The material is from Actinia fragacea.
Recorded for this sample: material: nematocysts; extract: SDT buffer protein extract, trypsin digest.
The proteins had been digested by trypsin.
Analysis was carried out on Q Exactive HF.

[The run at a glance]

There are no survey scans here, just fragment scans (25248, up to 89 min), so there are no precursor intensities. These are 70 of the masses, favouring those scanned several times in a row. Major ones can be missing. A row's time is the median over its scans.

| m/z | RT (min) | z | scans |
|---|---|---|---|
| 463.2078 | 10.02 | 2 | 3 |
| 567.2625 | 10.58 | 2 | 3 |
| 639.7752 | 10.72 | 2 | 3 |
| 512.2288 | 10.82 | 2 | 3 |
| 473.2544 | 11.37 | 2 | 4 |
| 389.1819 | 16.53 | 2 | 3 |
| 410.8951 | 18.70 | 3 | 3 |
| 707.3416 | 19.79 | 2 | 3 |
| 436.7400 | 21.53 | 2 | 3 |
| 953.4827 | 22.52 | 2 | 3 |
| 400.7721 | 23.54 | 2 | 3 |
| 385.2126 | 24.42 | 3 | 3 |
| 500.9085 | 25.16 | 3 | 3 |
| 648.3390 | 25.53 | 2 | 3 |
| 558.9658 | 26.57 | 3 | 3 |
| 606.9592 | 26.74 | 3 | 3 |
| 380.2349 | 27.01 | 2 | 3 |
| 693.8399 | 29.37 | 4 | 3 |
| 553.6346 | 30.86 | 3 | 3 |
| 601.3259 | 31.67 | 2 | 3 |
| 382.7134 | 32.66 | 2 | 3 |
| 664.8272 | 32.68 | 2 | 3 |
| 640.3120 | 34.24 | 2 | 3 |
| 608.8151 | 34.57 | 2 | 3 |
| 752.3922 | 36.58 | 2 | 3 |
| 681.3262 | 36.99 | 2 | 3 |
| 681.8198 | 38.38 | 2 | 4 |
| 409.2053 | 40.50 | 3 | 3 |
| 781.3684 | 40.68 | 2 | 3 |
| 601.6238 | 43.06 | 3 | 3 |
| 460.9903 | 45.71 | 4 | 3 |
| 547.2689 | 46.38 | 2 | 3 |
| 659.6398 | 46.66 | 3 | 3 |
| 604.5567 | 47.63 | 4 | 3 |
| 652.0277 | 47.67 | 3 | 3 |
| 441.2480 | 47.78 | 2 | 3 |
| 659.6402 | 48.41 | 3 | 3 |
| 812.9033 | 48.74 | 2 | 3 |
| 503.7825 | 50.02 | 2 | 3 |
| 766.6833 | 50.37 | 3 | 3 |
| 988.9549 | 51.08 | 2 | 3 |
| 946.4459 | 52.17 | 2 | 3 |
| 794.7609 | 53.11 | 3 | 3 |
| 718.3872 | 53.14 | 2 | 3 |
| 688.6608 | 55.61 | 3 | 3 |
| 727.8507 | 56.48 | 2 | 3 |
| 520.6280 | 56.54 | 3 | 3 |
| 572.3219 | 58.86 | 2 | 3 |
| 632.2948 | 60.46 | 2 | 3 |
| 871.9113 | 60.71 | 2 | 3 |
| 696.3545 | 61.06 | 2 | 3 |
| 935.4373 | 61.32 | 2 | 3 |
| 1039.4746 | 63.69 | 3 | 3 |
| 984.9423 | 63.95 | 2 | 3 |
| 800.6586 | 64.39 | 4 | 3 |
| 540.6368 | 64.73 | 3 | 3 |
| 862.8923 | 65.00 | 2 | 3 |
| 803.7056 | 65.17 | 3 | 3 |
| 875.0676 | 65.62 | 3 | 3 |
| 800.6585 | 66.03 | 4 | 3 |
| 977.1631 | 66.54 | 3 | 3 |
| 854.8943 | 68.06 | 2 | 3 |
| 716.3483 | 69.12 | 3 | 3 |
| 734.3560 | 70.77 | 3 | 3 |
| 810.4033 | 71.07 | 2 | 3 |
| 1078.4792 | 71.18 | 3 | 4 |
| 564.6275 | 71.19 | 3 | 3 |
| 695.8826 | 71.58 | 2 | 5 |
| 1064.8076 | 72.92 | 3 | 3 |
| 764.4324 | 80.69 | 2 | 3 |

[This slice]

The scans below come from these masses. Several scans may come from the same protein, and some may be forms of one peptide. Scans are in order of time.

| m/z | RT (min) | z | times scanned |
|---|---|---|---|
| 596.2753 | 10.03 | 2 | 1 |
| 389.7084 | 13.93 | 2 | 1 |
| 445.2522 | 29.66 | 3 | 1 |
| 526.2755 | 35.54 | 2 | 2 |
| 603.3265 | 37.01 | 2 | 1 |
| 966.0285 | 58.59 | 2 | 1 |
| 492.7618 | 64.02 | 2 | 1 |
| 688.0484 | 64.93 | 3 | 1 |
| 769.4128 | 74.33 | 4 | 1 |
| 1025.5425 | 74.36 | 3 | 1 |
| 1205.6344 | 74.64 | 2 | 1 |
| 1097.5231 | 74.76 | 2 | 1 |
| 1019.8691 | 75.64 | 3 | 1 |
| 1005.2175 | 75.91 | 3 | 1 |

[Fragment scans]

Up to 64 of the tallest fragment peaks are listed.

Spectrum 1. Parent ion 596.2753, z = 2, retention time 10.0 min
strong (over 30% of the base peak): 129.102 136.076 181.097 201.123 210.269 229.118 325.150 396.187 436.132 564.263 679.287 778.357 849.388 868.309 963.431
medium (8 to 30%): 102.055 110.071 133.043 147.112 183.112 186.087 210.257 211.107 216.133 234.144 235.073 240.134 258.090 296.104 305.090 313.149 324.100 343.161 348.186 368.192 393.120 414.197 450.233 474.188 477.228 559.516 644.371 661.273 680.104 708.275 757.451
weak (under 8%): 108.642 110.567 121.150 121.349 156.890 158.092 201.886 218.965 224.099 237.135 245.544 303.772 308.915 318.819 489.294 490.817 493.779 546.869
Best candidate: EVNAVDSENSK
Reliability: 99%
Peak identities: 147.112 -> y1 | 234.144 -> y2 | 348.186 -> y3 | 477.228 -> y4 | 564.263 -> y5 | 679.287 -> y6 | 778.357 -> y7 | 849.388 -> y8 | 963.431 -> y9 | 229.118 -> b2 | 343.161 -> b3 | 414.197 -> b4 | 129.102 -> y1-H2O | 216.133 -> y2-H2O | 661.273 -> y6-H2O | 211.107 -> b2-H2O | 325.150 -> b3-H2O | 396.187 -> b4-H2O | 102.055 -> a1 | 201.123 -> a2 | 158.092 -> internal-NA-CO | 186.087 -> internal-NA

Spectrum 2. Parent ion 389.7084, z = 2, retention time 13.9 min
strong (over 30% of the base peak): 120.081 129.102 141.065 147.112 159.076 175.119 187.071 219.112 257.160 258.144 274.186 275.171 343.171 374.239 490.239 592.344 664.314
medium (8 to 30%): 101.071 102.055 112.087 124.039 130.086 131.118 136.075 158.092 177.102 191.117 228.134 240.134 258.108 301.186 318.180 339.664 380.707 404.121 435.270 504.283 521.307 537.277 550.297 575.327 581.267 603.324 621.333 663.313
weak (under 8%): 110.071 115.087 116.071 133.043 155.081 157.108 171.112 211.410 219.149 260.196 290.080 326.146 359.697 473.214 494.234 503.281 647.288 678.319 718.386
Best candidate: GEAFVQK
Reliability: 99%
Peak identities: 147.112 -> y1 | 275.171 -> y2 | 374.239 -> y3 | 521.307 -> y4 | 592.344 -> y5 | 187.071 -> b2 | 258.108 -> b3 | 129.102 -> y1-H2O | 130.086 -> y1-NH3 | 257.160 -> y2-H2O | 258.144 -> y2-NH3 | 504.283 -> y4-NH3 | 159.076 -> a2 | 191.117 -> internal-AF-CO | 219.112 -> internal-AF | 228.134 -> internal-VQ | 318.180 -> internal-AFV | 101.071 -> immonium Q | 102.055 -> immonium E | 120.081 -> immonium F

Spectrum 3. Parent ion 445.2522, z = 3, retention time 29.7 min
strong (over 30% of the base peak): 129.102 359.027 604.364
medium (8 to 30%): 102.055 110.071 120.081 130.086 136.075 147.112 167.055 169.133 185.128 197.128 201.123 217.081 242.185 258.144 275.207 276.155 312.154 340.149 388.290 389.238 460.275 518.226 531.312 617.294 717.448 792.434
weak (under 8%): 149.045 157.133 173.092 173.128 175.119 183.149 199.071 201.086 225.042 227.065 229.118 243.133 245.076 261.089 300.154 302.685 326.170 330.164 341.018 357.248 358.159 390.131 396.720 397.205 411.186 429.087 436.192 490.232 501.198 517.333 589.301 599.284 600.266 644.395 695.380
Best candidate: KMEEVLSELKK
Reliability: 99%
Peak identities: 147.112 -> y1 | 275.207 -> y2 | 388.290 -> y3 | 517.333 -> y4 | 604.364 -> y5 | 302.685 -> y5^2 | 717.448 -> y6 | 518.226 -> b4 | 617.294 -> b5 | 129.102 -> y1-H2O | 130.086 -> y1-NH3 | 501.198 -> b4-NH3 | 599.284 -> b5-H2O | 600.266 -> b5-NH3 | 490.232 -> a4 | 589.301 -> a5 | 312.154 -> internal-LSE-H2O | 330.164 -> internal-LSE | 340.149 -> internal-EEV-H2O | 358.159 -> internal-EEV | 390.131 -> internal-MEE | 102.055 -> immonium E

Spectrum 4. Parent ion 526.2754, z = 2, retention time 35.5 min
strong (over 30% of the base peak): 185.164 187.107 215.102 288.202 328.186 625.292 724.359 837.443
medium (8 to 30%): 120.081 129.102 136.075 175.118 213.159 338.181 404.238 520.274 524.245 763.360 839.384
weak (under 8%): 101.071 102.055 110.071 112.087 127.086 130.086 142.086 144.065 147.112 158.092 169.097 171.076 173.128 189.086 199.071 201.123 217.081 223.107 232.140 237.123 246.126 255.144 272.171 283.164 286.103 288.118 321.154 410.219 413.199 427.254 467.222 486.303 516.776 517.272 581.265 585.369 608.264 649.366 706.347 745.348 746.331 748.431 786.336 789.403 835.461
Best candidate: DTSYVLTPR
Reliability: 90%
Peak identities: 175.118 -> y1 | 272.171 -> y2 | 486.303 -> y4 | 585.369 -> y5 | 748.431 -> y6 | 835.461 -> y7 | 217.081 -> b2 | 158.092 -> y1-NH3 | 255.144 -> y2-NH3 | 199.071 -> b2-H2O | 286.103 -> b3-H2O | 189.086 -> a2 | 517.272 -> prec-H2O^2 | 112.087 -> immonium R-NH3 | 136.075 -> immonium Y

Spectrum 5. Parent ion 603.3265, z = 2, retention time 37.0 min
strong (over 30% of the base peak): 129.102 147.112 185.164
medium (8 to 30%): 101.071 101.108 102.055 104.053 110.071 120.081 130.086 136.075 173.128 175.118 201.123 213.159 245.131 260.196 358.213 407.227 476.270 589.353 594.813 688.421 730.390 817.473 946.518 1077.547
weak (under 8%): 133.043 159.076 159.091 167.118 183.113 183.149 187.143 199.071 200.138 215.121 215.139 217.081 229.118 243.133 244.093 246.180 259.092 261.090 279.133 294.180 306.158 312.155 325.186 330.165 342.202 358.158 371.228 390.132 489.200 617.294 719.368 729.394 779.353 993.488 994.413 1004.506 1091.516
Compared with scan 3, the neutral mass is about 128.10 Da lighter. Recurring here: scan 3's b5 and y1. Shifted by that mass: that scan's y3 to 260.196 (y2 here), y5 to 476.270 (y4 here), y6 to 589.353 (y5 here).
Best candidate: KMEEVLSELK
Reliability: 99%
Peak identities: 147.112 -> y1 | 260.196 -> y2 | 476.270 -> y4 | 589.353 -> y5 | 688.421 -> y6 | 1077.547 -> y9 | 617.294 -> b5 | 129.102 -> y1-H2O | 130.086 -> y1-NH3 | 371.228 -> y3-H2O | 101.108 -> a1 | 594.813 -> prec-NH3^2 | 312.155 -> internal-LSE-H2O | 330.165 -> internal-LSE | 342.202 -> internal-EVL | 358.158 -> internal-EEV | 390.132 -> internal-MEE | 489.200 -> internal-MEEV | 102.055 -> immonium E | 104.053 -> immonium M

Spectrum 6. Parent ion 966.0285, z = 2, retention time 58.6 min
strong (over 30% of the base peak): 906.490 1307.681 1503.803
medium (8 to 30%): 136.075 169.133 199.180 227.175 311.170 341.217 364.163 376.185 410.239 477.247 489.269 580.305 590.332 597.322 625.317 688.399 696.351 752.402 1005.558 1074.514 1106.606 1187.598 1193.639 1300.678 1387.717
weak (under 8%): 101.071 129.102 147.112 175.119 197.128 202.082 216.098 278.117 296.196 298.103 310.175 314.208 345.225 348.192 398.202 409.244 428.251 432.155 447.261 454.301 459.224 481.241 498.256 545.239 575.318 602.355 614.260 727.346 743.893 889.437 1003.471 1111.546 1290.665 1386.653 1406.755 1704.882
Best candidate: IISNPVNSTVPIASEVYK
Reliability: 99%
Peak identities: 147.112 -> y1 | 310.175 -> y2 | 409.244 -> y3 | 625.317 -> y5 | 696.351 -> y6 | 906.490 -> y8 | 1005.558 -> y9 | 1106.606 -> y10 | 1193.639 -> y11 | 597.322 -> y11^2 | 1307.681 -> y12 | 1406.755 -> y13 | 1503.803 -> y14 | 752.402 -> y14^2 | 1704.882 -> y16 | 227.175 -> b2 | 314.208 -> b3 | 428.251 -> b4 | 129.102 -> y1-H2O | 1290.665 -> y12-NH3 | 743.893 -> y14-NH3^2 | 296.196 -> b3-H2O | 410.239 -> b4-H2O | 199.180 -> a2 | 169.133 -> internal-PV-CO | 197.128 -> internal-PV | 202.082 -> internal-SN | 311.170 -> internal-NPV | 398.202 -> internal-SNPV | 498.256 -> internal-PIASE | 136.075 -> immonium Y

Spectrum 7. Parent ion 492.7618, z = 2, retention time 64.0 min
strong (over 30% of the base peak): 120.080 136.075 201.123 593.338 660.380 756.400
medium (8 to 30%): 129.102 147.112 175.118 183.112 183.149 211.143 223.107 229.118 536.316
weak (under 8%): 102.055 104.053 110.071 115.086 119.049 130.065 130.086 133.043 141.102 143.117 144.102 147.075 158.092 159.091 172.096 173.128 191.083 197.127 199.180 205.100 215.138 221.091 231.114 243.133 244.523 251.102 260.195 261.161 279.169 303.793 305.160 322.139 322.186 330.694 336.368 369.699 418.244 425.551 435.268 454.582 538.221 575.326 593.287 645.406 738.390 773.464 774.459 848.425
Best candidate: DLYGTLFR
Reliability: 99%
Peak identities: 175.118 -> y1 | 322.186 -> y2 | 435.268 -> y3 | 536.316 -> y4 | 593.338 -> y5 | 756.400 -> y6 | 229.118 -> b2 | 158.092 -> y1-NH3 | 305.160 -> y2-NH3 | 418.244 -> y3-NH3 | 575.326 -> y5-H2O | 738.390 -> y6-H2O | 369.699 -> y6-H2O^2 | 201.123 -> a2 | 197.127 -> internal-TL-H2O | 215.138 -> internal-TL | 221.091 -> internal-YG | 261.161 -> internal-LF | 322.139 -> internal-YGT | 120.080 -> immonium F | 136.075 -> immonium Y

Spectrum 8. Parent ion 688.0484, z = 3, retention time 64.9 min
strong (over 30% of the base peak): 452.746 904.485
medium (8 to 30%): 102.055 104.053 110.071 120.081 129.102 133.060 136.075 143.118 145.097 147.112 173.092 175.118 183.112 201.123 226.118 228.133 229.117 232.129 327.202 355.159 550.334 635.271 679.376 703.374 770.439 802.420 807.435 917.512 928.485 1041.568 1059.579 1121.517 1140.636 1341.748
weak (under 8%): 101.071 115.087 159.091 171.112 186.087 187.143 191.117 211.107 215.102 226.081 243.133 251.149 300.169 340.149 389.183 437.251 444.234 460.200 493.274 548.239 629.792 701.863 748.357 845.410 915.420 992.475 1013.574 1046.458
Best candidate: EVELLHPQLVPQEIYVR
Reliability: 99%
Peak identities: 175.118 -> y1 | 437.251 -> y3 | 550.334 -> y4 | 679.376 -> y5 | 807.435 -> y6 | 904.485 -> y7 | 452.746 -> y7^2 | 1341.748 -> y11 | 917.512 -> y15^2 | 229.117 -> b2 | 1059.579 -> b9 | 444.234 -> y7-NH3^2 | 493.274 -> y8-H2O^2 | 211.107 -> b2-H2O | 340.149 -> b3-H2O | 703.374 -> b6-H2O | 928.485 -> b8-H2O | 1041.568 -> b9-H2O | 1140.636 -> b10-H2O | 102.055 -> a1 | 201.123 -> a2 | 226.118 -> internal-PQ | 243.133 -> internal-EL | 251.149 -> internal-LH | 355.159 -> internal-PQE | 101.071 -> immonium Q | 110.071 -> immonium H | 136.075 -> immonium Y

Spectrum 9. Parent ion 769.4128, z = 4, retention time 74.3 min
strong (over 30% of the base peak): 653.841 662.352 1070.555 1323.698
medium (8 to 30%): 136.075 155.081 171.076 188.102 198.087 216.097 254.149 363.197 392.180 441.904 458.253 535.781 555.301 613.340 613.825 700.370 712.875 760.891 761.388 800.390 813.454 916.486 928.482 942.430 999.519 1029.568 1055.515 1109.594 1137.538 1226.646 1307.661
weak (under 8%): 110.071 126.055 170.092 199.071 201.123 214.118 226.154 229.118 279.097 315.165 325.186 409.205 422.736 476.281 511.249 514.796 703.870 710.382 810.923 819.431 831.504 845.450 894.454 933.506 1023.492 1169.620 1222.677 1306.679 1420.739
Best candidate: QSPLVSHLALYDIVNTPGVAADLSHISTR
Reliability: 99%
Peak identities: 363.197 -> y3 | 476.281 -> y4 | 613.340 -> y5 | 700.370 -> y6 | 813.454 -> y7 | 928.482 -> y8 | 999.519 -> y9 | 1070.555 -> y10 | 535.781 -> y10^2 | 1169.620 -> y11 | 1226.646 -> y12 | 613.825 -> y12^2 | 1323.698 -> y13 | 662.352 -> y13^2 | 441.904 -> y13^3 | 712.875 -> y14^2 | 819.431 -> y16^2 | 216.097 -> b2 | 933.506 -> b9 | 703.870 -> y14-H2O^2 | 760.891 -> y15-H2O^2 | 761.388 -> y15-NH3^2 | 810.923 -> y16-NH3^2 | 198.087 -> b2-H2O | 199.071 -> b2-NH3 | 409.205 -> b4-NH3 | 845.450 -> b8-NH3 | 422.736 -> b8-H2O^2 | 916.486 -> b9-NH3 | 458.253 -> b9-H2O^2 | 1029.568 -> b10-NH3 | 514.796 -> b10-H2O^2 | 1306.679 -> b12-H2O | 1307.661 -> b12-NH3 | 653.841 -> b12-H2O^2 | 1420.739 -> b13-NH3 | 710.382 -> b13-H2O^2 | 188.102 -> a2 | 155.081 -> internal-PG | 201.123 -> internal-LS | 214.118 -> internal-VN | 229.118 -> internal-DI | 254.149 -> internal-PGV | 279.097 -> internal-YD | 315.165 -> internal-VNT | 325.186 -> internal-PGVA | 392.180 -> internal-LYD | 511.249 -> internal-PGVAAD | 110.071 -> immonium H | 136.075 -> immonium Y

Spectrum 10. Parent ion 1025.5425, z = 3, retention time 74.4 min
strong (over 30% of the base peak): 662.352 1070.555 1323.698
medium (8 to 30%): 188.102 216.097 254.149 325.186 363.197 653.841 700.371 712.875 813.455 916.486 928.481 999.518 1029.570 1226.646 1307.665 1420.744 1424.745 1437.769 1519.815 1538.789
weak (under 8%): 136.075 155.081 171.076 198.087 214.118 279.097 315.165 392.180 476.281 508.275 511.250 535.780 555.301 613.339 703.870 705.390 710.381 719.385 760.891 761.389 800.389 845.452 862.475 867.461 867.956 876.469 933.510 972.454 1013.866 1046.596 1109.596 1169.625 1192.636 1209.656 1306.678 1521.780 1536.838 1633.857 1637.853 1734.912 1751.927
Same neutral mass as scan 9, in a different charge state and at about the same time. The peaks in common include that scan's y9, y10, y10^2, y11, y12, y13, y13^2 and y14^2.
Best candidate: QSPLVSHLALYDIVNTPGVAADLSHISTR
Reliability: 99%
Peak identities: 363.197 -> y3 | 476.281 -> y4 | 613.339 -> y5 | 700.371 -> y6 | 813.455 -> y7 | 928.481 -> y8 | 999.518 -> y9 | 1070.555 -> y10 | 535.780 -> y10^2 | 1169.625 -> y11 | 1226.646 -> y12 | 1323.698 -> y13 | 662.352 -> y13^2 | 1424.745 -> y14 | 712.875 -> y14^2 | 1538.789 -> y15 | 1637.853 -> y16 | 216.097 -> b2 | 862.475 -> b8 | 933.510 -> b9 | 1046.596 -> b10 | 1209.656 -> b11 | 1437.769 -> b13 | 719.385 -> b13^2 | 1536.838 -> b14 | 1751.927 -> b16 | 876.469 -> b16^2 | 703.870 -> y14-H2O^2 | 760.891 -> y15-H2O^2 | 761.389 -> y15-NH3^2 | 198.087 -> b2-H2O | 508.275 -> b5-NH3 | 845.452 -> b8-NH3 | 916.486 -> b9-NH3 | 1029.570 -> b10-NH3 | 1192.636 -> b11-NH3 | 1306.678 -> b12-H2O | 1307.665 -> b12-NH3 | 653.841 -> b12-H2O^2 | 1420.744 -> b13-NH3 | 710.381 -> b13-H2O^2 | 1519.815 -> b14-NH3 | 1633.857 -> b15-NH3 | 1734.912 -> b16-NH3 | 867.461 -> b16-H2O^2 | 867.956 -> b16-NH3^2 | 188.102 -> a2 | 155.081 -> internal-PG | 214.118 -> internal-VN | 254.149 -> internal-PGV | 279.097 -> internal-YD | 315.165 -> internal-VNT | 325.186 -> internal-PGVA | 392.180 -> internal-LYD | 511.250 -> internal-PGVAAD | 136.075 -> immonium Y

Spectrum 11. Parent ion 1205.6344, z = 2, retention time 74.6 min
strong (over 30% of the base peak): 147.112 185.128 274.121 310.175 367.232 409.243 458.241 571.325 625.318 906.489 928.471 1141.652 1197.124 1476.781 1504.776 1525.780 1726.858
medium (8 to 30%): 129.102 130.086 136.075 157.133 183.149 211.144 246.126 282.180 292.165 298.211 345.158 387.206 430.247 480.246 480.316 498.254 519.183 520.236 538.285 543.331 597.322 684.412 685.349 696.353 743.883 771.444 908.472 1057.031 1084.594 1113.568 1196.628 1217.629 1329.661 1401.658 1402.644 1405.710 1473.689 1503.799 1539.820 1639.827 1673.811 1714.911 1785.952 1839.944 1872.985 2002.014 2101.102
Best candidate: unassigned

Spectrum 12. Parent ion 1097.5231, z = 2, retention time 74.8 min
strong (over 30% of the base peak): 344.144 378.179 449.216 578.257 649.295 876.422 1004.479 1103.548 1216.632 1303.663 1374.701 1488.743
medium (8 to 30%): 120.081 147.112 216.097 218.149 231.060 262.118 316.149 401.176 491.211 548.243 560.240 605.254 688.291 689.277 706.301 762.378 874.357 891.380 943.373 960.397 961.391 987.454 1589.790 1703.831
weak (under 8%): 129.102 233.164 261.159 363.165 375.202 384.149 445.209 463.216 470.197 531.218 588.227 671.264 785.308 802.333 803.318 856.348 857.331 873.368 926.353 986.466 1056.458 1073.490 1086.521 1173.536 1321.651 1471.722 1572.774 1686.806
Best candidate: DDLFNTNASIVQNLAEAC(+57.02)AK
Reliability: 99%
Peak identities: 147.112 -> y1 | 218.149 -> y2 | 378.179 -> y3 | 449.216 -> y4 | 578.257 -> y5 | 649.295 -> y6 | 762.378 -> y7 | 876.422 -> y8 | 1004.479 -> y9 | 1103.548 -> y10 | 1216.632 -> y11 | 1303.663 -> y12 | 1374.701 -> y13 | 1488.743 -> y14 | 1589.790 -> y15 | 1703.831 -> y16 | 231.060 -> b2 | 344.144 -> b3 | 491.211 -> b4 | 605.254 -> b5 | 706.301 -> b6 | 891.380 -> b8 | 129.102 -> y1-H2O | 986.466 -> y9-H2O | 987.454 -> y9-NH3 | 1086.521 -> y10-NH3 | 1471.722 -> y14-NH3 | 1572.774 -> y15-NH3 | 1686.806 -> y16-NH3 | 588.227 -> b5-NH3 | 688.291 -> b6-H2O | 689.277 -> b6-NH3 | 802.333 -> b7-H2O | 803.318 -> b7-NH3 | 873.368 -> b8-H2O | 874.357 -> b8-NH3 | 960.397 -> b9-H2O | 961.391 -> b9-NH3 | 1073.490 -> b10-H2O | 1173.536 -> b11-NH3 | 316.149 -> a3 | 463.216 -> a4 | 216.097 -> internal-NT | 233.164 -> internal-LF-CO | 261.159 -> internal-LF | 262.118 -> internal-FN | 363.165 -> internal-FNT | 375.202 -> internal-LFN | 401.176 -> internal-NTNA | 120.081 -> immonium F

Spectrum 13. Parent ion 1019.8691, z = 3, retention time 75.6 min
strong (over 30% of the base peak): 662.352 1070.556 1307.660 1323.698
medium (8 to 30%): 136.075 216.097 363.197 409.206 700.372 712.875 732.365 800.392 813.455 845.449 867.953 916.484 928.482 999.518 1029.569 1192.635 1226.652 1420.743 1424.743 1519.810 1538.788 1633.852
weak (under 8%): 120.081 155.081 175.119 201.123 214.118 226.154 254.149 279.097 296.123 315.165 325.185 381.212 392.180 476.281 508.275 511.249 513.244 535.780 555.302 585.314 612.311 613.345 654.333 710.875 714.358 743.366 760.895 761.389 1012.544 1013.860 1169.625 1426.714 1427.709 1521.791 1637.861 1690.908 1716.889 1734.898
Relative to scan 10, the neutral mass is about 17.02 Da lighter. Shared peaks include scan 10's y11, y12, y13, y13^2, y14, y14^2, y15 and y16. Moved by the same mass: that scan's b8 to 845.449, b9 to 916.484, b10 to 1029.569, b11 to 1192.635, b13 to 1420.743.
Best candidate: (-17.03)-QSPLVSHLALYDIVNTPGVAADLSHISTR
Reliability: 99%
Peak identities: 175.119 -> y1 | 363.197 -> y3 | 476.281 -> y4 | 613.345 -> y5 | 700.372 -> y6 | 813.455 -> y7 | 928.482 -> y8 | 999.518 -> y9 | 1070.556 -> y10 | 535.780 -> y10^2 | 1169.625 -> y11 | 585.314 -> y11^2 | 1226.652 -> y12 | 1323.698 -> y13 | 662.352 -> y13^2 | 1424.743 -> y14 | 712.875 -> y14^2 | 1538.788 -> y15 | 1637.861 -> y16 | 296.123 -> b3 | 409.206 -> b4 | 508.275 -> b5 | 732.365 -> b7 | 845.449 -> b8 | 916.484 -> b9 | 1029.569 -> b10 | 1192.635 -> b11 | 1307.660 -> b12 | 654.333 -> b12^2 | 1420.743 -> b13 | 710.875 -> b13^2 | 1519.810 -> b14 | 1633.852 -> b15 | 1734.898 -> b16 | 867.953 -> b16^2 | 760.895 -> y15-H2O^2 | 761.389 -> y15-NH3^2 | 279.097 -> b3-NH3 | 392.180 -> b4-NH3 | 714.358 -> b7-H2O | 1012.544 -> b10-NH3 | 1716.889 -> b16-H2O | 381.212 -> a4 | 1013.860 -> prec-H2O^3 | 155.081 -> internal-PG | 201.123 -> internal-LS | 214.118 -> internal-VN | 216.097 -> internal-NT | 254.149 -> internal-PGV | 315.165 -> internal-VNT | 325.185 -> internal-PGVA | 511.249 -> internal-PGVAAD | 136.075 -> immonium Y

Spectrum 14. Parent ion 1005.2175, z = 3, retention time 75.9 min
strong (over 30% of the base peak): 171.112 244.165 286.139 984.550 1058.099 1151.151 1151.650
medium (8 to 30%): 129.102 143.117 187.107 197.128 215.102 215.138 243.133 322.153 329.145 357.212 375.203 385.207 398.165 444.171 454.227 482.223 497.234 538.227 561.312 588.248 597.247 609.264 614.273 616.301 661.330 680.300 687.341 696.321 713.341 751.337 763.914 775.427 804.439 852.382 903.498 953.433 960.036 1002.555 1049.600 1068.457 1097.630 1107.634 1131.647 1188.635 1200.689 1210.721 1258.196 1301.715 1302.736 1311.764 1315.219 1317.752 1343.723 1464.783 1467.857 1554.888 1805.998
Best candidate: GLDVNDVSVPVIGGHSGVTILPLLSQTTPK
Reliability: 90%
Peak identities: 244.165 -> y2 | 984.550 -> y9 | 1097.630 -> y10 | 1210.721 -> y11 | 1311.764 -> y12 | 1467.857 -> y14 | 1554.888 -> y15 | 1805.998 -> y18 | 903.498 -> y18^2 | 960.036 -> y19^2 | 1058.099 -> y21^2 | 1107.634 -> y22^2 | 1151.151 -> y23^2 | 1200.689 -> y24^2 | 1258.196 -> y25^2 | 1315.219 -> y26^2 | 171.112 -> b2 | 286.139 -> b3 | 385.207 -> b4 | 614.273 -> b6 | 713.341 -> b7 | 129.102 -> y1-H2O | 1049.600 -> y21-NH3^2 | 482.223 -> b5-NH3 | 597.247 -> b6-NH3 | 696.321 -> b7-NH3 | 143.117 -> a2 | 357.212 -> a4 | 187.107 -> internal-VS | 197.128 -> internal-VP | 215.102 -> internal-DV | 215.138 -> internal-TI | 329.145 -> internal-DVN | 444.171 -> internal-DVND | 561.312 -> internal-PVIGGH | 1151.650 -> y23^2 isotope

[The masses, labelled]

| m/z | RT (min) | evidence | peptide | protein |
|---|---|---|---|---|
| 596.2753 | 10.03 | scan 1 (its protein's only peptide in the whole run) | EVNAVDSENSK | Insulin-degrading enzyme (A0A6P8J619) (rests on one peptide) |
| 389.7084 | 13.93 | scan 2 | GEAFVQK | Malate dehydrogenase (A0A6P8H4G2) |
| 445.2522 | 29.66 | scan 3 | KMEEVLSELKK | Malate dehydrogenase (A0A6P8H4G2) |
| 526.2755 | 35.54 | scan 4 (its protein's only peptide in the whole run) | DTSYVLTPR | BRISC and BRCA1-A complex member 1 (A0A6P8IMD6) (rests on one peptide) |
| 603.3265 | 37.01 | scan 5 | KMEEVLSELK | Malate dehydrogenase (A0A6P8H4G2) |
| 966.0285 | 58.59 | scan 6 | IISNPVNSTVPIASEVYK | Malate dehydrogenase (A0A6P8H4G2) |
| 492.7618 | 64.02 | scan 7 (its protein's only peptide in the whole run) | DLYGTLFR | Uncharacterized protein LOC116291575 (A0A6P8HPP1) (rests on one peptide) |
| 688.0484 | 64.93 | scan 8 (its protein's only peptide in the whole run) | EVELLHPQLVPQEIYVR | Lysophosphatidic acid phosphatase type 6-like isoform X1 (A0A6P8H5I1) (rests on one peptide) |
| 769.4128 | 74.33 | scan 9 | QSPLVSHLALYDIVNTPGVAADLSHISTR | Malate dehydrogenase (A0A6P8H4G2) |
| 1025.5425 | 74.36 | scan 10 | QSPLVSHLALYDIVNTPGVAADLSHISTR | Malate dehydrogenase (A0A6P8H4G2) |
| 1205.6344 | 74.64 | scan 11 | no label | - |
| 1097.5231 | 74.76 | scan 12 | DDLFNTNASIVQNLAEAC(+57.02)AK | Malate dehydrogenase (A0A6P8H4G2) |
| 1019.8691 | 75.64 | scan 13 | (-17.03)-QSPLVSHLALYDIVNTPGVAADLSHISTR | Malate dehydrogenase (A0A6P8H4G2) |
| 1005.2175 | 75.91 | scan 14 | GLDVNDVSVPVIGGHSGVTILPLLSQTTPK | Malate dehydrogenase (A0A6P8H4G2) |

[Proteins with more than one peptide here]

- Scans 2, 3, 5, 6, 9, 10, 12, 13 and 14: 7 peptides of Malate dehydrogenase (LOC116287870, A0A6P8H4G2, Actinia tenebrosa). These scans cover residues 51-79, 116-135, 144-161, 191-220, 320-330 and 335-341 of its 341 residues.